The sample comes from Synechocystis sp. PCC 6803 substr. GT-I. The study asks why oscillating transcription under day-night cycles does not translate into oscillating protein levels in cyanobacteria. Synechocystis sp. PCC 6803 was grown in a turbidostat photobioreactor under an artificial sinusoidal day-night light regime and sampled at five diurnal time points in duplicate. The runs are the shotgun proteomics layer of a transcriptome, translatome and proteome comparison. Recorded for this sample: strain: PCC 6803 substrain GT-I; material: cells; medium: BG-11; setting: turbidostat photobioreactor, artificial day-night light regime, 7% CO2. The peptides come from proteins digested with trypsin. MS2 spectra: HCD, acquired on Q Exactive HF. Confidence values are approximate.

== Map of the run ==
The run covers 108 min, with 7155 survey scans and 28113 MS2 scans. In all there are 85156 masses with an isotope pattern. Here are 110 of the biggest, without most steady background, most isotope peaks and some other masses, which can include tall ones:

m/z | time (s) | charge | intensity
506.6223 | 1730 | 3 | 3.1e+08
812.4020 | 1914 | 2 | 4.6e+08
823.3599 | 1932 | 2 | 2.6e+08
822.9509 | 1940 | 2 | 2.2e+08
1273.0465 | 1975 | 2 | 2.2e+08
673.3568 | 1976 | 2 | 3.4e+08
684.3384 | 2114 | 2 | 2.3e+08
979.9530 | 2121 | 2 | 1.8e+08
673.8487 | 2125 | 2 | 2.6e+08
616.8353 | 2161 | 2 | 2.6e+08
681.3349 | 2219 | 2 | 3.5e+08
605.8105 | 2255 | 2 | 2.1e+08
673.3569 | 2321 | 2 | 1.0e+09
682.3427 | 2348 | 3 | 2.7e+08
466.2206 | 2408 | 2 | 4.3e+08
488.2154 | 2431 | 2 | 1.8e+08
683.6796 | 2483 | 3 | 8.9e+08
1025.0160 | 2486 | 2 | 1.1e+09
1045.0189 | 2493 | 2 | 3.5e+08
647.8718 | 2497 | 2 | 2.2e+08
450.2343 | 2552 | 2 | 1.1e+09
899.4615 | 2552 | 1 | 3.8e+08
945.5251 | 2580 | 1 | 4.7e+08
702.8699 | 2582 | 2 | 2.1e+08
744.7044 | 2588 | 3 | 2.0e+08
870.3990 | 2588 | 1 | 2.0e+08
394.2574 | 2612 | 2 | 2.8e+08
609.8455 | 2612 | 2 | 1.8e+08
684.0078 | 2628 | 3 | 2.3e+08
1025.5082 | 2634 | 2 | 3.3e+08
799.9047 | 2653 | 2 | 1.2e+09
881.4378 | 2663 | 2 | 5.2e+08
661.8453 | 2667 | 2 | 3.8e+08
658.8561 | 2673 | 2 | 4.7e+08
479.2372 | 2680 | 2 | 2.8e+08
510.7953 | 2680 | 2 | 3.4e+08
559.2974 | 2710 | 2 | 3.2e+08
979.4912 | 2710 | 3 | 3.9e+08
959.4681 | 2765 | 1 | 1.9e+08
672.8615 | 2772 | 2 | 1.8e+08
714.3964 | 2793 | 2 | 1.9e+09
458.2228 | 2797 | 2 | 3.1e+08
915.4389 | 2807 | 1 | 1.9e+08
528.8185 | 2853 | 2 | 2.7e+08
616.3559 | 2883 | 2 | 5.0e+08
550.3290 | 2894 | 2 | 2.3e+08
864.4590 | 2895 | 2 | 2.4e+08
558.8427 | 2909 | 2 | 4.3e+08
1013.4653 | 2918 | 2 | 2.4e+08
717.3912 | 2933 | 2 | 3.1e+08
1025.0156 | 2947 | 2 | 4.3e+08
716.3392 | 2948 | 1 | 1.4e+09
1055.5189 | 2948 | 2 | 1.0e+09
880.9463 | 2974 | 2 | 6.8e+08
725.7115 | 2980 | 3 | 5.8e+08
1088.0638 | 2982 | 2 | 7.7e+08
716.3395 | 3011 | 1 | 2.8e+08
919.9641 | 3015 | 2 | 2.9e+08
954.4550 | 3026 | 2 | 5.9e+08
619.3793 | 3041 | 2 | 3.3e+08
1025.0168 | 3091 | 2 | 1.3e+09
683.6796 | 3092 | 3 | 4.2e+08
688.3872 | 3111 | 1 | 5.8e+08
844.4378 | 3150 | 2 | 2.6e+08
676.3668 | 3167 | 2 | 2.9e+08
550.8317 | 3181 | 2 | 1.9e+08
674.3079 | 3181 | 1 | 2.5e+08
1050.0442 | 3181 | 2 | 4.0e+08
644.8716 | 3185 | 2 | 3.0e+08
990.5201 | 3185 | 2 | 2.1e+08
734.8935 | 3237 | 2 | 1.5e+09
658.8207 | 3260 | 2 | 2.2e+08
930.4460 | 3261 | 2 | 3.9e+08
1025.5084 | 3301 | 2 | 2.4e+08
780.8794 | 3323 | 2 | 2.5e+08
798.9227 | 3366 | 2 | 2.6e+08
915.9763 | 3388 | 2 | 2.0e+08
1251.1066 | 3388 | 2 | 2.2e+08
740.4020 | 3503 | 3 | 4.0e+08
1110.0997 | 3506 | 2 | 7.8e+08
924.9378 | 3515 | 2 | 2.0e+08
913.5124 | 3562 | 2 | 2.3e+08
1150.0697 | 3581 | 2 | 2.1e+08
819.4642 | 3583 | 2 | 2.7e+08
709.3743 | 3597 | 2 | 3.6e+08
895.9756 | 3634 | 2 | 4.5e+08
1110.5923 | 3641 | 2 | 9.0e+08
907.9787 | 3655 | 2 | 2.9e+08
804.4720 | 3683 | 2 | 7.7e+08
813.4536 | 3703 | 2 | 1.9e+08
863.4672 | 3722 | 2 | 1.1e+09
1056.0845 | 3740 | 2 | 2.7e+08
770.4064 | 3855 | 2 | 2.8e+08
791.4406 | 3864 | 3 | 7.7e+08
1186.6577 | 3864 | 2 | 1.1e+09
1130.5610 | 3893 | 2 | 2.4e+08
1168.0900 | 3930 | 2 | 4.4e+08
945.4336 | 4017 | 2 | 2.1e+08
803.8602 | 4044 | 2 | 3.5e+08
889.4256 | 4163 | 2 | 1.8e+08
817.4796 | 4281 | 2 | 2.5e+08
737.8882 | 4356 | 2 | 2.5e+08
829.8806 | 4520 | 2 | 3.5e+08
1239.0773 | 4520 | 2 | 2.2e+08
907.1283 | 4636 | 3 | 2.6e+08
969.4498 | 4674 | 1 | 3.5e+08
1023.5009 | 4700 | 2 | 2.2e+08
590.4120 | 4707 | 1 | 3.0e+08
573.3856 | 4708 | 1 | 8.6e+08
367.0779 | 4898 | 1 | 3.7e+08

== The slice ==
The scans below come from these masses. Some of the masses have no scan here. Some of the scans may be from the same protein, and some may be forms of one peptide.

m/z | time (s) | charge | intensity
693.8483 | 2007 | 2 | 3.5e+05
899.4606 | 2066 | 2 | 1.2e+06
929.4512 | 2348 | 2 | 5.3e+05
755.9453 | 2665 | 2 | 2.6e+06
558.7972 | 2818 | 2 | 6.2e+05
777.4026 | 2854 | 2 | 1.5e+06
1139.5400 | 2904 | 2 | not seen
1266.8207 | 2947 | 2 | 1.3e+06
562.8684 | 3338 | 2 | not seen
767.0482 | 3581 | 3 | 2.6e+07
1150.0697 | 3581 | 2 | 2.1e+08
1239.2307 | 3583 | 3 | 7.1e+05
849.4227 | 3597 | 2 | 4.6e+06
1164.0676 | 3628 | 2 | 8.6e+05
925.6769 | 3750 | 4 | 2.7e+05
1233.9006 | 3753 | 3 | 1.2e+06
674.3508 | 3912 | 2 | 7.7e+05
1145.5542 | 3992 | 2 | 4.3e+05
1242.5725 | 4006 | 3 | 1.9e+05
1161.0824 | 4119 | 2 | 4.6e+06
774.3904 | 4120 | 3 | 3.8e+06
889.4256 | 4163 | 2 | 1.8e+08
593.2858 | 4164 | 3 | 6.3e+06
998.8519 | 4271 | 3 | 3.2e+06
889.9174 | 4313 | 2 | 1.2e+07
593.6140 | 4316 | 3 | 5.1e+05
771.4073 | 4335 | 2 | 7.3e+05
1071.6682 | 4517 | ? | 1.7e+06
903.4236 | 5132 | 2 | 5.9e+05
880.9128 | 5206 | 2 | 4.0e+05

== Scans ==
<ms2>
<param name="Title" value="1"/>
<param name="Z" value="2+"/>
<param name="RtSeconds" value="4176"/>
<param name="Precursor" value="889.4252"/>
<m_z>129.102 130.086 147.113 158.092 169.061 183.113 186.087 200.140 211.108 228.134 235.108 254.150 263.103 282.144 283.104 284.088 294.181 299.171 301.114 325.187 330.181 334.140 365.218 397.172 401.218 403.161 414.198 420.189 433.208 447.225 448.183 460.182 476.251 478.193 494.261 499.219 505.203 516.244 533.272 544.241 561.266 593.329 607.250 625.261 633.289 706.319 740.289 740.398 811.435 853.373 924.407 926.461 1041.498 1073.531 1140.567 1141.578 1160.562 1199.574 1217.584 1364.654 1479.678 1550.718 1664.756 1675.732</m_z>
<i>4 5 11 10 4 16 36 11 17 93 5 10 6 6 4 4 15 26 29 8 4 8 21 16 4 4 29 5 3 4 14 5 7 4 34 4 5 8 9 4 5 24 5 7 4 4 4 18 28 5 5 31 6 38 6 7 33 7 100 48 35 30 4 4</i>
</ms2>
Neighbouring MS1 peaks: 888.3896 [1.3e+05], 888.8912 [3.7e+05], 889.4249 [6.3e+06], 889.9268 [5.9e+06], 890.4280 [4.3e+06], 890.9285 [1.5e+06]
Identified fragments: 147.11 [y1], 294.18 [y2], 365.22 [y3], 494.26 [y4], 593.33 [y5], 740.40 [y6], 811.44 [y7], 926.46 [y8], 1073.53 [y9], 1160.56 [y10], 1217.58 [y11], 1364.65 [y12], 1479.68 [y13], 1550.72 [y14], 1664.76 [y15], 228.13 [b2], 299.17 [b3], 414.20 [b4], 561.27 [b5], 129.10 [y1-H2O], 130.09 [y1-NH3], 476.25 [y4-H2O], 1199.57 [y11-H2O], 211.11 [b2-NH3], 282.14 [b3-NH3], 397.17 [b4-NH3], 544.24 [b5-NH3], 200.14 [a2], 533.27 [a5], 158.09 [internal NA-CO], 186.09 [internal NA], 235.11 [internal SF], 263.10 [internal DF], 301.11 [internal NAD], 334.14 [internal ADF], 433.21 [internal DAFV], 447.23 [internal AFVE], 448.18 [internal NADF]
Possible identities:
#1 INADFGSFDAFVEAFK, 99%
From: Superoxide dismutase [Fe] (sodB, P77968)

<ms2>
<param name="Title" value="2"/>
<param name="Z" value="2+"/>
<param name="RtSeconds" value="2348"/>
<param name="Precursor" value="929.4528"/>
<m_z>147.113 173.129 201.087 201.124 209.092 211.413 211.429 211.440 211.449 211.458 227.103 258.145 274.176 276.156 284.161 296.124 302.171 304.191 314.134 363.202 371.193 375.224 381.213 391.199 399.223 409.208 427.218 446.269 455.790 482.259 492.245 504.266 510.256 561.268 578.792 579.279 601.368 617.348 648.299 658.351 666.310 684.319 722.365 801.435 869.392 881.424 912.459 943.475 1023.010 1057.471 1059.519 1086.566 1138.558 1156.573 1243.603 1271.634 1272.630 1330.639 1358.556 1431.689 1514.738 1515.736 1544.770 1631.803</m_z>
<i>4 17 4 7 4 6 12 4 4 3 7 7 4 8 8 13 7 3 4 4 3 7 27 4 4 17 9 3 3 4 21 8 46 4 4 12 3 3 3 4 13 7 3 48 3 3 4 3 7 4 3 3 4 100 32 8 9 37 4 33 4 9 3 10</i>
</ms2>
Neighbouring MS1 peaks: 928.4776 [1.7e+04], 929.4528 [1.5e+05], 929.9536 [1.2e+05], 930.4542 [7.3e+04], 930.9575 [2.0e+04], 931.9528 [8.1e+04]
Identified fragments: 147.11 [y1], 276.16 [y2], 375.22 [y3], 504.27 [y4], 617.35 [y5], 801.44 [y7], 1059.52 [y9], 1156.57 [y10], 578.79 [y10++], 1243.60 [y11], 1330.64 [y12], 1431.69 [y13], 1544.77 [y14], 1631.80 [y15], 227.10 [b2], 314.13 [b3], 427.22 [b4], 1057.47 [b10], 258.15 [y2-H2O], 912.46 [y8-H2O], 1138.56 [y10-H2O], 209.09 [b2-H2O], 296.12 [b3-H2O], 409.21 [b4-H2O], 510.26 [b5-H2O], 684.32 [b7-H2O], 399.22 [a4], 173.13 [internal SL-CO], 201.12 [internal SL], 284.16 [internal SLT-H2O], 302.17 [internal SLT]
Possible identities:
#1 EPSLTSSPEEPSLEVEK, 99%
From: Slr6042 protein (slr6042, Q6YRW2)

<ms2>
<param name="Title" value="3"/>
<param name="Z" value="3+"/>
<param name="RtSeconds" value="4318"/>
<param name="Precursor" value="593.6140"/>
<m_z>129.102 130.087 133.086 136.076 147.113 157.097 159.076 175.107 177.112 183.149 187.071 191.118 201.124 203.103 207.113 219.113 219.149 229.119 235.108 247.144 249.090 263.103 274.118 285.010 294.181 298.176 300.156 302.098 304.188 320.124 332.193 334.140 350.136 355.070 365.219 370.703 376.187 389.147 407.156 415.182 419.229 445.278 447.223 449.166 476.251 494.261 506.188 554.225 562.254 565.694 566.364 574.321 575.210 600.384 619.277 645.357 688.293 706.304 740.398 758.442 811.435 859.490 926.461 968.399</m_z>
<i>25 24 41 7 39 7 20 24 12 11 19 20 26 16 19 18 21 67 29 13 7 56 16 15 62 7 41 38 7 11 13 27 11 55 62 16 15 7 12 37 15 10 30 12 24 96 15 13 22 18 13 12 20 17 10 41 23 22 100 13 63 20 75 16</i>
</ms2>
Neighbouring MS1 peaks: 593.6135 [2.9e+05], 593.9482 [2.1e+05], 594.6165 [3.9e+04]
Compared with scan 1, the neutral mass is about 0.98 Da heavier. The peaks in common include scan 1's y1, y2, y3, y4, y6, y7 and y8. Moved by the same mass: that scan's b2 to 229.12, b3 to 300.16, b4 to 415.18, b5 to 562.25.
Identified fragments: 147.11 [y1], 294.18 [y2], 365.22 [y3], 494.26 [y4], 740.40 [y6], 370.70 [y6++], 811.44 [y7], 926.46 [y8], 229.12 [b2], 300.16 [b3], 415.18 [b4], 562.25 [b5], 619.28 [b6], 706.30 [b7], 968.40 [b9], 129.10 [y1-H2O], 130.09 [y1-NH3], 476.25 [y4-H2O], 688.29 [b7-H2O], 201.12 [a2], 159.08 [internal N[Deamidated]A-CO], 187.07 [internal N[Deamidated]A], 191.12 [internal AF-CO], 207.11 [internal SF-CO], 219.11 [internal AF], 219.15 [internal FV-CO], 235.11 [internal SF], 247.14 [internal FV], 263.10 [internal DF], 302.10 [internal N[Deamidated]AD], 320.12 [internal DFG], 334.14 [internal ADF], 350.14 [internal SFD], 376.19 [internal FVE], 407.16 [internal DFGS], 447.22 [internal AFVE], 449.17 [internal N[Deamidated]ADF]
Possible identities:
#1 IN[Deamidated]ADFGSFDAFVEAFK, 98%
From: Superoxide dismutase [Fe] (sodB, P77968)

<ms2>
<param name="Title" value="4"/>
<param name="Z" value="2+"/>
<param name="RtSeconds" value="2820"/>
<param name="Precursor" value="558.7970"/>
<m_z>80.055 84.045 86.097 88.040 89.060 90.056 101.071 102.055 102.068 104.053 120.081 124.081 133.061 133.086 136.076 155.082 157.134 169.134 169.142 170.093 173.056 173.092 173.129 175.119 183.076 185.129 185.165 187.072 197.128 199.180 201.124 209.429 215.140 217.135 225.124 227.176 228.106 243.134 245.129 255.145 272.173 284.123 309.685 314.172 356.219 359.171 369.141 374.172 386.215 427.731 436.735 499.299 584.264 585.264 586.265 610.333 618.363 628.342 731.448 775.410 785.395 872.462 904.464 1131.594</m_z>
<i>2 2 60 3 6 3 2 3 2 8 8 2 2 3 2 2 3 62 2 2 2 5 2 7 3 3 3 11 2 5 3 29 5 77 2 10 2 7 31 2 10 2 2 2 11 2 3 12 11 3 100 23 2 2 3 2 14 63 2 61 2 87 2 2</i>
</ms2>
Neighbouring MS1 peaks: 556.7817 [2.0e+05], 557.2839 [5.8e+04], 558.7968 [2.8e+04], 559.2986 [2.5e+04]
Identified fragments: 175.12 [y1], 272.17 [y2], 386.22 [y3], 499.30 [y4], 628.34 [y5], 775.41 [y6], 872.46 [y7], 436.74 [y7++], 245.13 [b2], 255.15 [y2-NH3], 610.33 [y5-H2O], 427.73 [y7-H2O++], 217.14 [a2], 215.14 [internal EI-CO], 225.12 [internal EI-H2O], 243.13 [internal EI], 374.17 [internal PFE], 84.05 [Imm-E-H2O], 86.10 [Imm-L/I], 102.06 [Imm-E], 104.05 [Imm-M], 120.08 [Imm-F]
Possible identities:
#1 LMPFEINPR, 99%
From: Slr1616 protein (slr1616, P72894)

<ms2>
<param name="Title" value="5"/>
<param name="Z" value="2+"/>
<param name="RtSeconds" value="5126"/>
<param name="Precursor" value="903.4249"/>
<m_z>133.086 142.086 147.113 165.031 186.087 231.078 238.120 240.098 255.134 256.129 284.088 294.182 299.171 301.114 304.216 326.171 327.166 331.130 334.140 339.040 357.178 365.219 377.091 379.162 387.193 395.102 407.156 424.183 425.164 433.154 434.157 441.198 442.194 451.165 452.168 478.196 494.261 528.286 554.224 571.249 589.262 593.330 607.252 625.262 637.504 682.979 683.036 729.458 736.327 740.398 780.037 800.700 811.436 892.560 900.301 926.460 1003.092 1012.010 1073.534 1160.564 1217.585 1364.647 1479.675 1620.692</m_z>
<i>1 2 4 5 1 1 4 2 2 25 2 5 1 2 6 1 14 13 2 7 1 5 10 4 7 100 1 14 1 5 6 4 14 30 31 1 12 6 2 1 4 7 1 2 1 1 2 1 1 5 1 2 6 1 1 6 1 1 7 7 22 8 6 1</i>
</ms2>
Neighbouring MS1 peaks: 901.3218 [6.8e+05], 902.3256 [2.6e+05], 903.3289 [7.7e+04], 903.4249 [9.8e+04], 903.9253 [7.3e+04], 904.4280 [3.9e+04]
Compared with scan 1, this peptide measures about 28.00 Da heavier. The peaks in common include that scan's y6, y7, y8, y9, y10, y11, y12 and y13. Moved by the same mass: that scan's b2 to 256.13, b3 to 327.17, b4 to 442.19, b5 to 589.26.
Identified fragments: 147.11 [y1], 294.18 [y2], 365.22 [y3], 494.26 [y4], 593.33 [y5], 740.40 [y6], 811.44 [y7], 926.46 [y8], 1073.53 [y9], 1160.56 [y10], 1217.59 [y11], 1364.65 [y12], 1479.68 [y13], 142.09 [b1], 256.13 [b2], 327.17 [b3], 442.19 [b4], 589.26 [b5], 238.12 [b2-H2O], 424.18 [b4-H2O], 425.16 [b4-NH3], 571.25 [b5-H2O], 299.17 [a3], 301.11 [internal NAD], 334.14 [internal ADF], 407.16 [internal DFGS]
Possible identities:
#1 [Formyl]-INADFGSFDAFVEAFK, 80%
From: Superoxide dismutase [Fe] (sodB, P77968), if the peptide is right

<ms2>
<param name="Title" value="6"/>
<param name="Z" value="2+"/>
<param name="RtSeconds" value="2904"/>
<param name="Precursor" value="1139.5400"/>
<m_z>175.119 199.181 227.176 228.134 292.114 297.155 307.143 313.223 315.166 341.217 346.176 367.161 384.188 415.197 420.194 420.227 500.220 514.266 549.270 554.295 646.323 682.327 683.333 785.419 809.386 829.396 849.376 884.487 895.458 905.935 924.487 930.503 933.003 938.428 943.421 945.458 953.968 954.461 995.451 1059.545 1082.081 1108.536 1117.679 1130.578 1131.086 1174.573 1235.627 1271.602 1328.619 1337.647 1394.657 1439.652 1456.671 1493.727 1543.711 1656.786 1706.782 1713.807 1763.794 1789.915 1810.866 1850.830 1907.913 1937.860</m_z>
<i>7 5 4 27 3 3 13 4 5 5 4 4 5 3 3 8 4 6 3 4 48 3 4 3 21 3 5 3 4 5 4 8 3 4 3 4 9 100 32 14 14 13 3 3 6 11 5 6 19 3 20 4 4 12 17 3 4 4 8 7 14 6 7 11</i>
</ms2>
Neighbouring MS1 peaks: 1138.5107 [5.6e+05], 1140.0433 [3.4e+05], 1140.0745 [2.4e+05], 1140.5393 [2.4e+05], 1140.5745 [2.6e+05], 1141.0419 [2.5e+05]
Identified fragments: 307.14 [y2], 420.23 [y3], 549.27 [y4], 646.32 [y5], 809.39 [y6], 938.43 [y7], 995.45 [y8], 1108.54 [y9], 1271.60 [y10], 1328.62 [y11], 1456.67 [y12], 1543.71 [y13], 1706.78 [y14], 1763.79 [y15], 1850.83 [y16], 1937.86 [y17], 228.13 [b3], 341.22 [b4], 1439.65 [y12-NH3], 554.30 [b7-H2O], 313.22 [a4], 199.18 [internal II-CO], 227.18 [internal II], 500.22 [internal PELC[Carbamidomethyl]]
Possible identities:
#1 GGIISSGYSQGYIGEYPELC[Carbamidomethyl]K, 99%
From: Slr1616 protein (slr1616, P72894)

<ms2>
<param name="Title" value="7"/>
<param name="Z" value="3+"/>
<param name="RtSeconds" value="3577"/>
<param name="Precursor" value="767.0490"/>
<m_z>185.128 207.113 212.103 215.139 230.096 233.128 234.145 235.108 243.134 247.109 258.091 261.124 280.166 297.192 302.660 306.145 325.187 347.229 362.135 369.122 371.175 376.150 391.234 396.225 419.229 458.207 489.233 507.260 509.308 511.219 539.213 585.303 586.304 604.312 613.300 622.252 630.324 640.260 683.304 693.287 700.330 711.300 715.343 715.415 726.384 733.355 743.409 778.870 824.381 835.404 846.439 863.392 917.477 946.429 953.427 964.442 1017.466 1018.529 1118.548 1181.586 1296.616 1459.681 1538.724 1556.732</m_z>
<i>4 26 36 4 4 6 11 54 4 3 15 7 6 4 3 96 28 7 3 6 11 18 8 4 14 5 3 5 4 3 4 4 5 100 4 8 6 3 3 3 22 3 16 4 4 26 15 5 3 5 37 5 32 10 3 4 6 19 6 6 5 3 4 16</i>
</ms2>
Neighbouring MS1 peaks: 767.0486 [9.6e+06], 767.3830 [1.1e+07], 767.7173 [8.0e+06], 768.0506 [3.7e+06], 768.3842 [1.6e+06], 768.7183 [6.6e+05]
Identified fragments: 234.15 [y2], 347.23 [y3], 507.26 [y4], 604.31 [y5], 302.66 [y5++], 733.36 [y6], 846.44 [y7], 917.48 [y8], 1018.53 [y9], 1181.59 [y10], 1296.62 [y11], 1459.68 [y12], 1556.73 [y13], 778.87 [y13++], 835.40 [y14++], 235.11 [b2], 306.15 [b3], 419.23 [b4], 630.32 [b6], 743.41 [b7], 1118.55 [b10], 586.30 [y5-H2O], 715.34 [y6-H2O], 1538.72 [y13-H2O], 613.30 [b6-NH3], 726.38 [b7-NH3], 207.11 [a2], 391.23 [a4], 715.42 [a7], 185.13 [internal AL], 212.10 [internal PN], 215.14 [internal LE-CO], 230.10 [internal PC[Carbamidomethyl]-CO], 233.13 [internal PY-CO], 243.13 [internal LE], 258.09 [internal PC[Carbamidomethyl]], 261.12 [internal PY], 325.19 [internal LPN], 371.18 [internal PC[Carbamidomethyl]I], 376.15 [internal PYD], 396.23 [internal ALPN], 458.21 [internal PC[Carbamidomethyl]IS], 489.23 [internal LPYD], 539.21 [internal PYDY], 585.30 [internal PNLPY], 640.26 [internal PYDYT], 700.33 [internal PNLPYD], 711.30 [internal PYDYTA]
Possible identities:
#1 AYALPNLPYDYTALEPC[Carbamidomethyl]ISK, 99%
From: Superoxide dismutase [Fe] (sodB, P77968)

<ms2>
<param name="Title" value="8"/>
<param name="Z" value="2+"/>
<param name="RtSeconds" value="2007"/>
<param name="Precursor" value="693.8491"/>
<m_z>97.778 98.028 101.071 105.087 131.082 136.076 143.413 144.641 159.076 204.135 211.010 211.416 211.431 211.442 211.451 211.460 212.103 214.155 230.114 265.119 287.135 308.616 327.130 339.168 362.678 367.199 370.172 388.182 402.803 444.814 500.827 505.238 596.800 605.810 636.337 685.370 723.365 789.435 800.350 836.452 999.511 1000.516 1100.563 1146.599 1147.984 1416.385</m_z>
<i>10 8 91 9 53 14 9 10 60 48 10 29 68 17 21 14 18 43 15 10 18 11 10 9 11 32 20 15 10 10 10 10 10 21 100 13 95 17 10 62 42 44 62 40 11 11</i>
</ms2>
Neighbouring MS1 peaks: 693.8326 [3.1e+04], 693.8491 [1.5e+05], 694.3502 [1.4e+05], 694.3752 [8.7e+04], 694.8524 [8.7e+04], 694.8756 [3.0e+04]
Identified fragments: 204.14 [y2], 367.20 [y3], 636.34 [y6], 723.37 [y7], 836.45 [y8], 999.51 [y9], 1100.56 [y10], 159.08 [b2], 287.14 [b3], 388.18 [b4], 605.81 [y11-H2O++], 370.17 [b4-H2O], 131.08 [a2], 212.10 [internal QT-H2O], 230.11 [internal QT], 265.12 [internal TY], 101.07 [Imm-Q], 136.08 [Imm-Y], 1000.52 [y9 iso1]
Possible identities:
#1 SAQTYLSPTAYGK, 99%
From: Processing protease (sll0055, Q55159)

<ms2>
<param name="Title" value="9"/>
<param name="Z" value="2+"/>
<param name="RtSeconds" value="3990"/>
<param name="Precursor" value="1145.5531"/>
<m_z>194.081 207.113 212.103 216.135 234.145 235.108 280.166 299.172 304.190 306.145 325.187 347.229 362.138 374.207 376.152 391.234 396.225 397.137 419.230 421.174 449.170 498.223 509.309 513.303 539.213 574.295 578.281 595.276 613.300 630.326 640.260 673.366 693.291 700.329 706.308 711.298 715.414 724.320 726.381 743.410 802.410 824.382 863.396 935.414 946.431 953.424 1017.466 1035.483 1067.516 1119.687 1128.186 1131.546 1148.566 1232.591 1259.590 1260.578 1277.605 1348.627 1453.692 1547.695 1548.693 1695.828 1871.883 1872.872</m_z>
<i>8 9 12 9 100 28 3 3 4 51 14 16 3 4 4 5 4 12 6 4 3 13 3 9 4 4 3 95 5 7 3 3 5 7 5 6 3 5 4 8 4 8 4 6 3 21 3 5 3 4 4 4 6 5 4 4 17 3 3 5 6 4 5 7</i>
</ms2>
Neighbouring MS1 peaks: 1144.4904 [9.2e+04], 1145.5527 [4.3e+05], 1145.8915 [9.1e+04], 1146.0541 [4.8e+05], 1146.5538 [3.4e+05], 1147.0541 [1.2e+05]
Against scan 7, the neutral mass is about 9.03 Da lighter. Shared peaks include that scan's b2, b3, b4, b6, b7, y2 and y3. Shifted by that mass: scan 7's y4 to 498.22, y5 to 595.28, y6 to 724.32, y13 to 1547.70.
Identified fragments: 234.15 [y2], 347.23 [y3], 498.22 [y4], 595.28 [y5], 724.32 [y6], 1547.70 [y13], 1871.88 [y16], 235.11 [b2], 306.15 [b3], 419.23 [b4], 630.33 [b6], 743.41 [b7], 1453.69 [b13], 1695.83 [b15], 216.14 [y2-H2O], 706.31 [y6-H2O], 613.30 [b6-NH3], 726.38 [b7-NH3], 207.11 [a2], 391.23 [a4], 715.41 [a7], 212.10 [internal PN], 325.19 [internal LPN], 362.14 [internal PC[Trioxidation]I], 374.21 [internal LPY], 376.15 [internal PYD], 396.23 [internal ALPN], 449.17 [internal PC[Trioxidation]IS], 539.21 [internal PYDY], 640.26 [internal PYDYT], 700.33 [internal PNLPYD], 711.30 [internal PYDYTA], 1548.69 [y13 iso1], 1872.87 [y16 iso1]
Possible identities:
#1 AYALPNLPYDYTALEPC[Trioxidation]ISK, 90%
From: Superoxide dismutase [Fe] (sodB, P77968)

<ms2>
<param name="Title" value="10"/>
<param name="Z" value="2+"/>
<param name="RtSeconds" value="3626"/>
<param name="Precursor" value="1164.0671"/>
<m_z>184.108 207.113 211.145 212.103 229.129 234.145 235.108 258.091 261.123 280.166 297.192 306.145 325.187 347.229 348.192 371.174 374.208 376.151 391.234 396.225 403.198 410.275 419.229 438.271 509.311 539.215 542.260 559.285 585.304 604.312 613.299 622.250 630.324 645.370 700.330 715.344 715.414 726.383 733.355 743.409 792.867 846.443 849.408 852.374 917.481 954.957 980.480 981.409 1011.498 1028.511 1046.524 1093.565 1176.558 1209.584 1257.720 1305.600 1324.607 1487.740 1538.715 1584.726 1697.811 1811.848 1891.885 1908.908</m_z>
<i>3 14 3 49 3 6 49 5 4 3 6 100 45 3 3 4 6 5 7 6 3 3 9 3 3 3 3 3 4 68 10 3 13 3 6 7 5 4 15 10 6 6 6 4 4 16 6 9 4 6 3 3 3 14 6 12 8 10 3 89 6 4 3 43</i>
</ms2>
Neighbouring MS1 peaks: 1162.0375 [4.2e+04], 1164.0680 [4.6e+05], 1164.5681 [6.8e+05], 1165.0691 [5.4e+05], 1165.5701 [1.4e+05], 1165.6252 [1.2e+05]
Compared with scan 7, this peptide measures about 27.99 Da heavier. Recurring here: that scan's b6, b7, y2, y3, y5, y6, y7 and y8. Moved by the same mass, divided by the ion's charge: scan 7's y9 to 1046.52, y10 to 1209.58, y11 to 1324.61, y13 to 1584.73, y13++ to 792.87.
Identified fragments: 234.15 [y2], 347.23 [y3], 604.31 [y5], 733.36 [y6], 846.44 [y7], 917.48 [y8], 1046.52 [y9], 1209.58 [y10], 1324.61 [y11], 1584.73 [y13], 792.87 [y13++], 1697.81 [y14], 849.41 [y14++], 1811.85 [y15], 1908.91 [y16], 954.96 [y16++], 1011.50 [y17++], 235.11 [b2], 306.15 [b3], 419.23 [b4], 630.32 [b6], 743.41 [b7], 715.34 [y6-H2O], 1028.51 [y9-H2O], 1891.89 [y16-NH3], 613.30 [b6-NH3], 726.38 [b7-NH3], 207.11 [a2], 391.23 [a4], 715.41 [a7], 184.11 [internal PN-CO], 211.15 [internal LP], 212.10 [internal PN], 258.09 [internal PC[Carbamidomethyl]], 261.12 [internal PY], 325.19 [internal LPN], 348.19 [internal YAL], 371.17 [internal PC[Carbamidomethyl]I], 374.21 [internal LPY], 376.15 [internal PYD], 396.23 [internal ALPN], 438.27 [internal LPNL], 539.22 [internal PYDY], 585.30 [internal PNLPY], 700.33 [internal PNLPYD]
Possible identities:
#1 AYALPNLPYDYT[Formyl]ALEPC[Carbamidomethyl]ISK, 90%
From: Superoxide dismutase [Fe] (sodB, P77968)

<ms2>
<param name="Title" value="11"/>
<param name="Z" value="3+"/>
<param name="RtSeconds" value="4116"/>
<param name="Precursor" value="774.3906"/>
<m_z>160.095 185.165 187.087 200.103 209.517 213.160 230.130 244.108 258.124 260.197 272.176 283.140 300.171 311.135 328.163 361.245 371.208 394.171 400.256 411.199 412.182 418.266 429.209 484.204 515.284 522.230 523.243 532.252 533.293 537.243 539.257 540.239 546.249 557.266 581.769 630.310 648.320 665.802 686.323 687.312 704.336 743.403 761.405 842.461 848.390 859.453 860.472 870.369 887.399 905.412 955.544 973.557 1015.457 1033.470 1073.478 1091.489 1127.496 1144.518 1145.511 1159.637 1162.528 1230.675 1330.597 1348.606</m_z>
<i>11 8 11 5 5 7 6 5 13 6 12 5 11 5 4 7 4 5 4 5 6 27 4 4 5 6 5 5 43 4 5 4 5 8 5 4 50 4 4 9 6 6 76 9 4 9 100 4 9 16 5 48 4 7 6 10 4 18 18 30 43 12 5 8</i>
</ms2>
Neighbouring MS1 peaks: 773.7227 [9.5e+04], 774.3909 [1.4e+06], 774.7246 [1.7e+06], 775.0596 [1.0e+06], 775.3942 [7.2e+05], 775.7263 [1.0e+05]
Identified fragments: 260.20 [y2], 361.25 [y3], 418.27 [y4], 533.29 [y5], 648.32 [y6], 761.41 [y7], 860.47 [y8], 973.56 [y9], 1159.64 [y10], 1230.68 [y11], 200.10 [b2], 328.16 [b4], 429.21 [b5], 557.27 [b6], 704.34 [b7], 848.39 [b9], 905.41 [b10], 1091.49 [b11], 1162.53 [b12], 1348.61 [b13], 400.26 [y4-H2O], 515.28 [y5-H2O], 630.31 [y6-H2O], 842.46 [y8-H2O], 955.54 [y9-H2O], 311.14 [b4-NH3], 411.20 [b5-H2O], 412.18 [b5-NH3], 539.26 [b6-H2O], 540.24 [b6-NH3], 686.32 [b7-H2O], 687.31 [b7-NH3], 887.40 [b10-H2O], 1073.48 [b11-H2O], 1144.52 [b12-H2O], 1145.51 [b12-NH3], 1330.60 [b13-H2O], 185.17 [internal LV-CO], 213.16 [internal LV], 230.13 [internal WA-CO], 244.11 [internal GW], 258.12 [internal WA], 272.18 [internal WL-CO], 300.17 [internal WL], 371.21 [internal AWL]
Possible identities:
#1 QAGATQFGSGWAWLVLDN[Deamidated]GTLK, 99%
From: Superoxide dismutase [Fe] (sodB, P77968)

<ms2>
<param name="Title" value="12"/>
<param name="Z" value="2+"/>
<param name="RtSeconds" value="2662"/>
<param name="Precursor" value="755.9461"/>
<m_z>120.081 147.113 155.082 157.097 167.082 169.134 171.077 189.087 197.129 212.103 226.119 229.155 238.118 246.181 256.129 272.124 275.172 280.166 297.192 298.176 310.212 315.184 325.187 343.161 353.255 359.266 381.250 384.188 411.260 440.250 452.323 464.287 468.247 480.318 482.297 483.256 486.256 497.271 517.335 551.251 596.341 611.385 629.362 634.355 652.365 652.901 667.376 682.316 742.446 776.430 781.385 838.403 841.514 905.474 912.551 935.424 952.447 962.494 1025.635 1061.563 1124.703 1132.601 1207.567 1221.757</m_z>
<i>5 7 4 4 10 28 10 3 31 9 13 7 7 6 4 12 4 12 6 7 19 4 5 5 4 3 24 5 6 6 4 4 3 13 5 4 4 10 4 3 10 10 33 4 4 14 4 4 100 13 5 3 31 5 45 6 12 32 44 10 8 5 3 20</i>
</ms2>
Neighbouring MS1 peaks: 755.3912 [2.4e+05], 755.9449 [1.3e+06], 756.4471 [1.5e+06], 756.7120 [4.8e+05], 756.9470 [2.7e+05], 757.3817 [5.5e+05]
Identified fragments: 147.11 [y1], 246.18 [y2], 359.27 [y3], 517.34 [y5], 742.45 [y7], 841.51 [y8], 912.55 [y9], 1025.64 [y10], 1124.70 [y11], 1221.76 [y12], 611.39 [y12++], 189.09 [b2], 486.26 [b5], 229.16 [y2-NH3], 652.90 [y13-H2O++], 171.08 [b2-H2O], 272.12 [b3-H2O], 468.25 [b5-H2O], 652.37 [b7-H2O], 169.13 [internal PV-CO], 197.13 [internal PV], 226.12 [internal PQ], 280.17 [internal TPV-H2O], 298.18 [internal TPV], 310.21 [internal PVL], 325.19 [internal VPQ], 381.25 [internal PVLA], 384.19 [internal PQSA], 411.26 [internal TPVL], 480.32 [internal PVLAV], 497.27 [internal PQSAI], 596.34 [internal PQSAIV]
Possible identities:
#1 TSTPVLAVPQSAIVK, 99%
From: Slr6042 protein (slr6042, Q6YRW2)

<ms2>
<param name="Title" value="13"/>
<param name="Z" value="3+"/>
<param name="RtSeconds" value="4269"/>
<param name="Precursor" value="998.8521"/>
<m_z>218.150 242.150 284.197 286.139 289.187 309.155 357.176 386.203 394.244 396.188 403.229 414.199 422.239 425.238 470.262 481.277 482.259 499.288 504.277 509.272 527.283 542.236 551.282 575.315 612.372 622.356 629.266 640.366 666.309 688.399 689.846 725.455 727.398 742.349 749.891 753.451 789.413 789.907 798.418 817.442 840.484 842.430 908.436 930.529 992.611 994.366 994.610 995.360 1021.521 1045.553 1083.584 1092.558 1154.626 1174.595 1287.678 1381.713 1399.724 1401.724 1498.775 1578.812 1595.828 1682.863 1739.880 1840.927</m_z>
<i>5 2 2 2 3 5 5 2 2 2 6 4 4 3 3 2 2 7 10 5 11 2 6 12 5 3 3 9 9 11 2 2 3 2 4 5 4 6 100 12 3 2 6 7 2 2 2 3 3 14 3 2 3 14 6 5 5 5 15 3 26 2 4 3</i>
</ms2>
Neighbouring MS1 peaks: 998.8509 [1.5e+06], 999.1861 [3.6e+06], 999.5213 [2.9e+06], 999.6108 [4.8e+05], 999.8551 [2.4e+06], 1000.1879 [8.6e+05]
Identified fragments: 218.15 [y2], 289.19 [y3], 403.23 [y4], 504.28 [y5], 575.32 [y6], 688.40 [y7], 817.44 [y8], 930.53 [y9], 1045.55 [y10], 1174.60 [y11], 1287.68 [y12], 1401.72 [y13], 1498.78 [y14], 749.89 [y14++], 1595.83 [y15], 798.42 [y15++], 1682.86 [y16], 1739.88 [y17], 1840.93 [y18], 242.15 [b3], 357.18 [b4], 414.20 [b5], 527.28 [b6], 640.37 [b7], 753.45 [b8], 840.48 [b9], 1083.58 [b11], 1154.63 [b12], 1399.72 [b15], 386.20 [y4-NH3], 1578.81 [y15-NH3], 789.41 [y15-H2O++], 789.91 [y15-NH3++], 396.19 [b5-H2O], 509.27 [b6-H2O], 622.36 [b7-H2O], 1381.71 [b15-H2O], 499.29 [a6], 612.37 [a7], 725.46 [a8], 284.20 [internal GII], 286.14 [internal DGI], 309.16 [internal PPN], 422.24 [internal PPNL], 551.28 [internal PPNLE], 666.31 [internal PPNLED]
Possible identities:
#1 GLADGIILSGWATGSPPNLEDLELATNAAK, 99%
From: Photosystem I biogenesis protein BtpA (btpA, P72966)

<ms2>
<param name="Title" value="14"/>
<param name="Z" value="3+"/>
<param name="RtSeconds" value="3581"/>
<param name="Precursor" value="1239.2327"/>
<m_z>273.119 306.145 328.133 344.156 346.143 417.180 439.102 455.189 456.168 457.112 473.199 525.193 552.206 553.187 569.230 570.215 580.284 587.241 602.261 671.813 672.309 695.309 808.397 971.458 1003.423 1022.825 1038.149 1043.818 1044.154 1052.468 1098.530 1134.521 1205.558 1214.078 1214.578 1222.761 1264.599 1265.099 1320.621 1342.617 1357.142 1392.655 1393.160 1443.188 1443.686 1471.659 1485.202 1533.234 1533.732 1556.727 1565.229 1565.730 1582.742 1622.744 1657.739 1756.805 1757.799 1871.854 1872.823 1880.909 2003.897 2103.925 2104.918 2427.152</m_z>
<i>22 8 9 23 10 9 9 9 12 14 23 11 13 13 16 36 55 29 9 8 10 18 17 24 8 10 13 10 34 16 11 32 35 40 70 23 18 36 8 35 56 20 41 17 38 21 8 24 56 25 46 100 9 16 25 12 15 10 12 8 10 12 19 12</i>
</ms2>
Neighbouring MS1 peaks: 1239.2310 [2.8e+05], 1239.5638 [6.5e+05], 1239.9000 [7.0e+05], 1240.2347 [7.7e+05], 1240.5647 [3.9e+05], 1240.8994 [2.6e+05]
Identified fragments: 580.28 [y4], 695.31 [y5], 808.40 [y6], 971.46 [y7], 1134.52 [y8], 1205.56 [y9], 1342.62 [y10], 671.81 [y10++], 1471.66 [y11], 1657.74 [y12], 1756.81 [y13], 2103.93 [y16], 1052.47 [y16++], 2427.15 [y19], 1214.08 [y19++], 1264.60 [y20++], 1357.14 [y22++], 1392.66 [y23++], 1443.19 [y24++], 1565.23 [y26++], 273.12 [b3], 344.16 [b4], 473.20 [b5], 587.24 [b6], 1003.42 [b10], 1533.23 [y26-CH4SO++], 455.19 [b5-H2O], 456.17 [b5-NH3], 569.23 [b6-H2O], 570.22 [b6-NH3], 328.13 [internal PM[Oxidation]T-H2O], 346.14 [internal PM[Oxidation]T], 417.18 [internal PM[Oxidation]TA], 602.26 [internal PM[Oxidation]TAGQ], 672.31 [y10++ iso1], 1214.58 [y19++ iso1], 1265.10 [y20++ iso1], 1393.16 [y23++ iso1], 1443.69 [y24++ iso1], 1533.73 [y26-CH4SO++ iso1], 1565.73 [y26++ iso1], 1757.80 [y13 iso1], 2104.92 [y16 iso1]
Possible identities:
#1 TGNAENPM[Oxidation]TAGQTPLLTMDVWEHAYYLDYQNR, 99%
From: Superoxide dismutase [Fe] (sodB, P77968)

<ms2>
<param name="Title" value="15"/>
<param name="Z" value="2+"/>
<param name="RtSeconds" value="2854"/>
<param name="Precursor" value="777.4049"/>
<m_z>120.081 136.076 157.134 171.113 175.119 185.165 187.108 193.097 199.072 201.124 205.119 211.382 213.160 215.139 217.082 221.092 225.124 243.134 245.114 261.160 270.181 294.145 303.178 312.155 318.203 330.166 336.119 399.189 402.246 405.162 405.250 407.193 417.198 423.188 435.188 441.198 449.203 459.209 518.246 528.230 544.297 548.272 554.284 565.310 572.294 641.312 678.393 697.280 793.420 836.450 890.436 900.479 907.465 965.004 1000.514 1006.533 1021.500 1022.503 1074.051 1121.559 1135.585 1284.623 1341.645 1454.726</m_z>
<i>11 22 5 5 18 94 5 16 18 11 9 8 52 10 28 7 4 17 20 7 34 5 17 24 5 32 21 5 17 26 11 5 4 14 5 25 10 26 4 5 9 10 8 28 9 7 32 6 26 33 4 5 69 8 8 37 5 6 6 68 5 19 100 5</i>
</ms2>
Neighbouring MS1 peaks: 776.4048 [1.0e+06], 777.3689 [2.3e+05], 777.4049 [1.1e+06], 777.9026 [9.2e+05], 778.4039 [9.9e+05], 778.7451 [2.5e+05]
Identified fragments: 175.12 [y1], 303.18 [y2], 402.25 [y3], 565.31 [y4], 678.39 [y5], 793.42 [y6], 907.47 [y7], 1006.53 [y8], 1121.56 [y9], 1284.62 [y10], 1341.65 [y11], 1454.73 [y12], 213.16 [b2], 270.18 [b3], 548.27 [b5], 890.44 [y7-NH3], 185.17 [a2], 171.11 [internal LG], 193.10 [internal GY-CO], 221.09 [internal GY], 336.12 [internal GYD], 435.19 [internal GYDV], 449.20 [internal LGYD], 136.08 [Imm-Y]
Possible identities:
#1 VLGYDVNDLYVQR, 99%
From: Squalene-hopene-cyclase (shc, P73914)

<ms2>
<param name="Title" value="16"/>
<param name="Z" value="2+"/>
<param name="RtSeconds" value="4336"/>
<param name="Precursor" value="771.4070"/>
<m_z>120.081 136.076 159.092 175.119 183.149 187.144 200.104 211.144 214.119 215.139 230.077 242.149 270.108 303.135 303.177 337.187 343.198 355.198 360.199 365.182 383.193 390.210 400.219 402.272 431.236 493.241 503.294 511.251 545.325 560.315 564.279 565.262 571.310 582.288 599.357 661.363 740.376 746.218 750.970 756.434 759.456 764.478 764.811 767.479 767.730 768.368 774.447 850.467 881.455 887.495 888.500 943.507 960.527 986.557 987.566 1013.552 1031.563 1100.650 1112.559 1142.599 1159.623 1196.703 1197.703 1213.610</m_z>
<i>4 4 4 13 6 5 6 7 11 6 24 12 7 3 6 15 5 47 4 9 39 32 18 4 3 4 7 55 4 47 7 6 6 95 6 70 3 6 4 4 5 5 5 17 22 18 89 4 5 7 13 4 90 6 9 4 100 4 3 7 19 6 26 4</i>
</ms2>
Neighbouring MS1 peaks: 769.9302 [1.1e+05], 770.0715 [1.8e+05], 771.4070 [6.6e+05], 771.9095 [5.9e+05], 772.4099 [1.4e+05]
Identified fragments: 175.12 [y1], 303.18 [y2], 390.21 [y3], 503.29 [y4], 560.32 [y5], 661.36 [y6], 774.45 [y7], 960.53 [y8], 1031.56 [y9], 1159.62 [y10], 270.11 [b3], 383.19 [b4], 511.25 [b5], 582.29 [b6], 768.37 [b7], 881.46 [b8], 756.43 [y7-H2O], 943.51 [y8-NH3], 1013.55 [y9-H2O], 1142.60 [y10-NH3], 571.31 [y10-H2O++], 365.18 [b4-H2O], 493.24 [b5-H2O], 564.28 [b6-H2O], 565.26 [b6-NH3], 355.20 [a4], 740.38 [a7], 187.14 [internal TL-CO], 200.10 [internal QA], 215.14 [internal TL], 242.15 [internal LQ], 343.20 [internal TLQ], 400.22 [internal GTLQ], 159.09 [Imm-W]
Possible identities:
#1 [Gln->pyro-Glu]-QGTLQAWLTGLSQR, 99%
From: Biotin synthase (bioB, P73538)

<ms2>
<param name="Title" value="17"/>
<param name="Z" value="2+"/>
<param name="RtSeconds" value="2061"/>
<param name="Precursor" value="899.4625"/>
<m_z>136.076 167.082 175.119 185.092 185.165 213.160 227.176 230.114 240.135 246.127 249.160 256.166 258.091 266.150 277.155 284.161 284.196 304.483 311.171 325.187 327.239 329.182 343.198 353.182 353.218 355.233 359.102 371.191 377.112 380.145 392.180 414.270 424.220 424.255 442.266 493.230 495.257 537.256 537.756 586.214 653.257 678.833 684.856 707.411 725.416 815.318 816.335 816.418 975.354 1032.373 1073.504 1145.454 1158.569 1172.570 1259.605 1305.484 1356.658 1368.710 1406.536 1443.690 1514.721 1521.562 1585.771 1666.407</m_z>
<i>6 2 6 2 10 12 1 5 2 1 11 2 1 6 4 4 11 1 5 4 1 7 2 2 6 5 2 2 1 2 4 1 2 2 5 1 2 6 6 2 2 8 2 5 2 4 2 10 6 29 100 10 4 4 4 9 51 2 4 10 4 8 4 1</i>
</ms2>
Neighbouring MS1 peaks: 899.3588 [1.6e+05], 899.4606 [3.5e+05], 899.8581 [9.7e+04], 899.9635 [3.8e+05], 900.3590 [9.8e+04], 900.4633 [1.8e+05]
Identified fragments: 175.12 [y1], 816.42 [y7], 1073.50 [y9], 537.26 [y9++], 1172.57 [y10], 1259.61 [y11], 1356.66 [y12], 678.83 [y12++], 1443.69 [y13], 1514.72 [y14], 1585.77 [y15], 213.16 [b2], 284.20 [b3], 355.23 [b4], 442.27 [b5], 725.42 [b8], 424.26 [b5-H2O], 707.41 [b8-H2O], 185.17 [a2], 327.24 [a4], 414.27 [a5], 167.08 [internal SP-H2O], 185.09 [internal SP], 230.11 [internal AAS], 256.17 [internal IAA], 258.09 [internal PC[Carbamidomethyl]], 266.15 [internal PSV-H2O], 284.16 [internal PSV], 343.20 [internal IAAS], 371.19 [internal SPSV], 537.76 [y9++ iso1]
Possible identities:
#1 VIAASPSVPC[Carbamidomethyl]PSTEQVR, 99%
From: Squalene-hopene-cyclase (shc, P73914)

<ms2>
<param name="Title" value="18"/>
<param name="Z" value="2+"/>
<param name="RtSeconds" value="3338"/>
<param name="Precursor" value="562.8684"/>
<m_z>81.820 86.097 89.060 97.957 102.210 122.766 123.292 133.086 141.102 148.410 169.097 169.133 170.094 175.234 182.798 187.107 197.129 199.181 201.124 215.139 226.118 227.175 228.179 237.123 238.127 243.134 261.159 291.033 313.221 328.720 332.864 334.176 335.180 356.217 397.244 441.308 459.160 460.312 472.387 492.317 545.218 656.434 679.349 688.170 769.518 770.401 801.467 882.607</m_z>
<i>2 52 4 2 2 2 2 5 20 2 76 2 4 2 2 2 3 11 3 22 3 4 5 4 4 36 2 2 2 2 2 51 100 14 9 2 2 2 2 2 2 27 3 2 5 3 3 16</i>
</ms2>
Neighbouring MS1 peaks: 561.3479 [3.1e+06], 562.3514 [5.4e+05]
Identified fragments: 460.31 [y4], 656.43 [y6], 328.72 [y6++], 769.52 [y7], 882.61 [y8], 243.13 [b2], 356.22 [b3], 215.14 [a2], 397.24 [internal PVTV], 86.10 [Imm-L/I]
Possible identities:
#1 LELLPVTVIK, 90%
From: Transcriptional repressor NrdR (nrdR, Q55622)

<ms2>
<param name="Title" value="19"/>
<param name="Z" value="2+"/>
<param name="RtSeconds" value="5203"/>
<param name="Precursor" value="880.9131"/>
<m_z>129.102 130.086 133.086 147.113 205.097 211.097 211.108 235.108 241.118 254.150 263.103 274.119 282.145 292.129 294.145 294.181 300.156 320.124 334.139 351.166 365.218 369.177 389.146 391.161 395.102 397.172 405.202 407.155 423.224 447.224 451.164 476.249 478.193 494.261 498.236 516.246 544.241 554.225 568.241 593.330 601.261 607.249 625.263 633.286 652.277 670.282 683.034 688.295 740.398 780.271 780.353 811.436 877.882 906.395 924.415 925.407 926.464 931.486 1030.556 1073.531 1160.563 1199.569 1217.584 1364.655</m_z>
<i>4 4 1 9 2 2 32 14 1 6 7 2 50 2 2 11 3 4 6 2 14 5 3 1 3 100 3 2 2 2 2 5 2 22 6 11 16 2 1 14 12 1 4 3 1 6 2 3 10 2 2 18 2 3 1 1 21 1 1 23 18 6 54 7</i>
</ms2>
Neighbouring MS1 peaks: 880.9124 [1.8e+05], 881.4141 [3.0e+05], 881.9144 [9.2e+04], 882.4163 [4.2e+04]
Compared with scan 1, the neutral mass is about 17.02 Da lighter. Recurring here: that scan's y5, y6, y7, y8, y9, y10, y11 and y12. Moved by the same mass: that scan's b2 to 211.11, b3 to 282.15, b4 to 397.17, b5 to 544.24.
Identified fragments: 147.11 [y1], 294.18 [y2], 365.22 [y3], 494.26 [y4], 593.33 [y5], 740.40 [y6], 811.44 [y7], 926.46 [y8], 1073.53 [y9], 1160.56 [y10], 1217.58 [y11], 1364.66 [y12], 211.11 [b2], 282.15 [b3], 397.17 [b4], 544.24 [b5], 601.26 [b6], 688.30 [b7], 129.10 [y1-H2O], 130.09 [y1-NH3], 476.25 [y4-H2O], 1199.57 [y11-H2O], 670.28 [b7-H2O], 254.15 [a3], 369.18 [a4], 516.25 [a5], 205.10 [internal FG], 235.11 [internal SF], 263.10 [internal DF], 274.12 [internal FGS-H2O], 292.13 [internal FGS], 300.16 [internal VEA], 320.12 [internal DFG], 334.14 [internal ADF], 391.16 [internal ADFG], 407.16 [internal DFGS], 447.22 [internal AFVE]
Possible identities:
#1 IN[Ammonia-loss]ADFGSFDAFVEAFK, 75%
From: Superoxide dismutase [Fe] (sodB, P77968), if the peptide is right

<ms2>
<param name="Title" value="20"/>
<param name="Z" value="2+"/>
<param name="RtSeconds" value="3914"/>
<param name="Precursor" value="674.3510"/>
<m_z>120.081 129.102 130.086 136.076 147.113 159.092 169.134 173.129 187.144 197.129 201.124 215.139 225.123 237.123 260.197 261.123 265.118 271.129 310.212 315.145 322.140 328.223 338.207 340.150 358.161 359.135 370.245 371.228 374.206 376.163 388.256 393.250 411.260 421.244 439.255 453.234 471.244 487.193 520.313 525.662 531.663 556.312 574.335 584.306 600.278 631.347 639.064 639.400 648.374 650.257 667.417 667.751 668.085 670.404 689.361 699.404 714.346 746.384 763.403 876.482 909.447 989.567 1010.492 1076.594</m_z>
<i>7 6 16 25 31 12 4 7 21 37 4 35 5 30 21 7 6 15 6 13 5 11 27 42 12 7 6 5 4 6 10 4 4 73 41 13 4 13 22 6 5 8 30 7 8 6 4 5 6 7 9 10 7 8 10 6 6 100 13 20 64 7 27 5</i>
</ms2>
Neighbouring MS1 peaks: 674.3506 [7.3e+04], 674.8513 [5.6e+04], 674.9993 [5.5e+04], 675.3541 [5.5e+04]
Identified fragments: 147.11 [y1], 260.20 [y2], 388.26 [y3], 574.34 [y4], 689.36 [y5], 746.38 [y6], 909.45 [y7], 1010.49 [y8], 225.12 [b2], 338.21 [b3], 439.26 [b4], 129.10 [y1-H2O], 130.09 [y1-NH3], 370.25 [y3-H2O], 371.23 [y3-NH3], 421.24 [b4-H2O], 584.31 [b5-H2O], 197.13 [a2], 310.21 [a3], 411.26 [a4], 187.14 [internal LT-CO], 215.14 [internal LT], 237.12 [internal TY-CO], 265.12 [internal TY], 315.15 [internal WQ], 322.14 [internal TYG], 328.22 [internal ILT], 359.14 [internal GDW], 487.19 [internal GDWQ], 136.08 [Imm-Y], 159.09 [Imm-W]
Possible identities:
#1 [Gln->pyro-Glu]-QILTYGDWQIK, 99%
From: Squalene-hopene-cyclase (shc, P73914)

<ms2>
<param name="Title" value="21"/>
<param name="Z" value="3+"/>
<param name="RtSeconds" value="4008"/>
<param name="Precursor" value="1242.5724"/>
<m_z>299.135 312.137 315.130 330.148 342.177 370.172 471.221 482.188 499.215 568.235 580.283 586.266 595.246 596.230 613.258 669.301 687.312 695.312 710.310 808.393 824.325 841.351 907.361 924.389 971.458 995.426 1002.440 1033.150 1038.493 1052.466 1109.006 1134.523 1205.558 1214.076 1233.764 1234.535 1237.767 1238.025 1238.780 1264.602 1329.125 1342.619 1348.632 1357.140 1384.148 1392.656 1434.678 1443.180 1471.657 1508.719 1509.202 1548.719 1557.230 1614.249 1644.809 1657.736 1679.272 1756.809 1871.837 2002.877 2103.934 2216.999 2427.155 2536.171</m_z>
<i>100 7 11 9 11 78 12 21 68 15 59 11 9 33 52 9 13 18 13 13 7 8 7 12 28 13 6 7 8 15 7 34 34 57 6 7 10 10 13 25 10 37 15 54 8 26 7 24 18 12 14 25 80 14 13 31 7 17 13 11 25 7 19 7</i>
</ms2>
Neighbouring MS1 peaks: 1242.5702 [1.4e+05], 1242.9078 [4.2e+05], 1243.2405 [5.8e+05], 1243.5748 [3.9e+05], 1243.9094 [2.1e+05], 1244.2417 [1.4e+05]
Against scan 14, this peptide measures about 10.02 Da heavier. Recurring here: that scan's y16, y16++, y19, y19++, y20++, y22++, y23++ and y24++.
Identified fragments: 580.28 [y4], 695.31 [y5], 808.39 [y6], 971.46 [y7], 1134.52 [y8], 1205.56 [y9], 1342.62 [y10], 1471.66 [y11], 1657.74 [y12], 1756.81 [y13], 1871.84 [y14], 2002.88 [y15], 2103.93 [y16], 1052.47 [y16++], 2217.00 [y17], 1109.01 [y17++], 2427.16 [y19], 1214.08 [y19++], 1264.60 [y20++], 1357.14 [y22++], 1392.66 [y23++], 1443.18 [y24++], 1557.23 [y26++], 1614.25 [y27++], 299.14 [b3], 370.17 [b4], 499.22 [b5], 613.26 [b6], 710.31 [b7], 841.35 [b8], 1348.63 [y22-NH3++], 1384.15 [y23-NH3++], 1434.68 [y24-NH3++], 1548.72 [y26-NH3++], 482.19 [b5-NH3], 595.25 [b6-H2O], 596.23 [b6-NH3], 824.33 [b8-NH3], 924.39 [b9-H2O], 995.43 [b10-H2O], 342.18 [a4], 471.22 [a5], 312.14 [internal PMT-H2O], 315.13 [internal NAE], 330.15 [internal PMT], 586.27 [internal PMTAGQ]
Possible identities:
#1 [Delta:H(2)C(2)]-TGNAENPMTAGQTPLLTMDVWEHAYYLDYQNR, 90%
From: Superoxide dismutase [Fe] (sodB, P77968)

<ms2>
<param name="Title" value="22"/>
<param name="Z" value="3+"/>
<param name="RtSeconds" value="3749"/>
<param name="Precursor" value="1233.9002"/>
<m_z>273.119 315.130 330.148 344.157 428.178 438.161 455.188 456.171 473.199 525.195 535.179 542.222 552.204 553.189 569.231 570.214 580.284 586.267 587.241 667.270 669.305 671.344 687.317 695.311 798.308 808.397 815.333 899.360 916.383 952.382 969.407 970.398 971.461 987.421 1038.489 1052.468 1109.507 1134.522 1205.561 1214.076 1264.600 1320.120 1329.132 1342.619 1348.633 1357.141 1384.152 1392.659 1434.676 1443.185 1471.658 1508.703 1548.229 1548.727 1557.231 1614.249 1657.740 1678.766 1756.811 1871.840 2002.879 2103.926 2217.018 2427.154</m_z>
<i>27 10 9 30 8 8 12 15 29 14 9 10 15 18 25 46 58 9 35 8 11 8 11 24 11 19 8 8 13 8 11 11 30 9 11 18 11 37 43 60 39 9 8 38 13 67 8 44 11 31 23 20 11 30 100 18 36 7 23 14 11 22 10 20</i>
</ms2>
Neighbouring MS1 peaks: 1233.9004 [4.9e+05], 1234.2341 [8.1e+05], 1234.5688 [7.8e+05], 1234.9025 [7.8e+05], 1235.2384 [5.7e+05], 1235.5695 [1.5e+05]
Compared with scan 14, this peptide measures about 16.00 Da lighter. The peaks in common include scan 14's y16, y16++, y19, y19++, y20++, y22++, y23++ and y24++. Moved by the same mass, divided by the ion's charge: that scan's b10 to 987.42, y26++ to 1557.23.
Identified fragments: 580.28 [y4], 695.31 [y5], 808.40 [y6], 971.46 [y7], 1134.52 [y8], 1205.56 [y9], 1342.62 [y10], 1471.66 [y11], 1657.74 [y12], 1756.81 [y13], 1871.84 [y14], 2002.88 [y15], 2103.93 [y16], 1052.47 [y16++], 2217.02 [y17], 2427.15 [y19], 1214.08 [y19++], 1264.60 [y20++], 1357.14 [y22++], 1392.66 [y23++], 1443.19 [y24++], 1508.70 [y25++], 1557.23 [y26++], 1614.25 [y27++], 1678.77 [y28++], 273.12 [b3], 344.16 [b4], 473.20 [b5], 587.24 [b6], 815.33 [b8], 916.38 [b9], 987.42 [b10], 1320.12 [y21-NH3++], 1348.63 [y22-NH3++], 1384.15 [y23-NH3++], 1434.68 [y24-NH3++], 1548.23 [y26-H2O++], 1548.73 [y26-NH3++], 455.19 [b5-H2O], 456.17 [b5-NH3], 569.23 [b6-H2O], 570.21 [b6-NH3], 667.27 [b7-NH3], 798.31 [b8-NH3], 899.36 [b9-NH3], 969.41 [b10-H2O], 970.40 [b10-NH3], 315.13 [internal NAE], 330.15 [internal PMT], 586.27 [internal PMTAGQ], 671.34 [internal PLLTMD]
Possible identities:
#1 TGNAENPMTAGQTPLLTMDVWEHAYYLDYQNR, 99%
From: Superoxide dismutase [Fe] (sodB, P77968)

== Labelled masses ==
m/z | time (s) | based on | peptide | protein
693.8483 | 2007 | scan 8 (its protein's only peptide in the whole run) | SAQTYLSPTAYGK | Processing protease (Q55159) (rests on one peptide)
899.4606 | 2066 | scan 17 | VIAASPSVPC[Carbamidomethyl]PSTEQVR | shc
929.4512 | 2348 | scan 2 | EPSLTSSPEEPSLEVEK | Slr6042 protein (Q6YRW2)
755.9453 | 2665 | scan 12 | TSTPVLAVPQSAIVK | Slr6042 protein (Q6YRW2)
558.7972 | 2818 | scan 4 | LMPFEINPR | Slr1616 protein (P72894)
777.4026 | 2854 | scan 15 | VLGYDVNDLYVQR | shc
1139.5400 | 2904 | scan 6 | GGIISSGYSQGYIGEYPELC[Carbamidomethyl]K | Slr1616 protein (P72894)
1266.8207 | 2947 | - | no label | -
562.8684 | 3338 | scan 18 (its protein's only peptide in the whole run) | LELLPVTVIK | nrdR (rests on one peptide)
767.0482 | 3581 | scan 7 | AYALPNLPYDYTALEPC[Carbamidomethyl]ISK | sodB
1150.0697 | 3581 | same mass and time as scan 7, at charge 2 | AYALPNLPYDYTALEPC[Carbamidomethyl]ISK | sodB
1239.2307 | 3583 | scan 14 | TGNAENPM[Oxidation]TAGQTPLLTMDVWEHAYYLDYQNR | sodB
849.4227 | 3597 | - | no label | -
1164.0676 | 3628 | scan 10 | AYALPNLPYDYT[Formyl]ALEPC[Carbamidomethyl]ISK | sodB
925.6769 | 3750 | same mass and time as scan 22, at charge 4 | TGNAENPMTAGQTPLLTMDVWEHAYYLDYQNR | sodB
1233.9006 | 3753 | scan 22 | TGNAENPMTAGQTPLLTMDVWEHAYYLDYQNR | sodB
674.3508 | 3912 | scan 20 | [Gln->pyro-Glu]-QILTYGDWQIK | shc
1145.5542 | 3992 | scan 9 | AYALPNLPYDYTALEPC[Trioxidation]ISK | sodB
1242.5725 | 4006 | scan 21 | [Delta:H(2)C(2)]-TGNAENPMTAGQTPLLTMDVWEHAYYLDYQNR | sodB
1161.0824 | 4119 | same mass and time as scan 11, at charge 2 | QAGATQFGSGWAWLVLDN[Deamidated]GTLK | sodB
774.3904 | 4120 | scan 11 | QAGATQFGSGWAWLVLDN[Deamidated]GTLK | sodB
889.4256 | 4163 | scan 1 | INADFGSFDAFVEAFK | sodB
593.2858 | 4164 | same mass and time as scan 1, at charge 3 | INADFGSFDAFVEAFK | sodB
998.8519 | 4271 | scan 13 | GLADGIILSGWATGSPPNLEDLELATNAAK | btpA
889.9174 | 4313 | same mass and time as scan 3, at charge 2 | IN[Deamidated]ADFGSFDAFVEAFK | sodB
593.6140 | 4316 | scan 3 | IN[Deamidated]ADFGSFDAFVEAFK | sodB
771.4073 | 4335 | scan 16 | [Gln->pyro-Glu]-QGTLQAWLTGLSQR | bioB
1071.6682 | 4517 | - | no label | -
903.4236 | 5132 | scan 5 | [Formyl]-INADFGSFDAFVEAFK (uncertain) | sodB, if the peptide is right
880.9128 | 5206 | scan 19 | IN[Ammonia-loss]ADFGSFDAFVEAFK (uncertain) | sodB, if the peptide is right

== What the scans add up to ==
- Scans 1, 3, 7, 9, 10, 11, 14, 21 and 22: 4 peptides of Superoxide dismutase [Fe] (sodB, P77968). These scans cover residues 2-21, 102-139 and 143-174 of its 199 residues. Scans 5 and 19 may belong here too.
- Scans 2 and 12: 2 peptides of Slr6042 protein (slr6042, Q6YRW2). These scans cover residues 386-400 and 517-533 of its 545 residues.
- Scans 4 and 6: 2 peptides of Slr1616 protein (slr1616, P72894). These scans cover residues 233-253 and 279-287 of its 341 residues.
- Scans 15, 17 and 20: 3 peptides of Squalene-hopene-cyclase (shc, P73914). These scans cover residues 2-18, 282-294 and 352-362 of its 647 residues.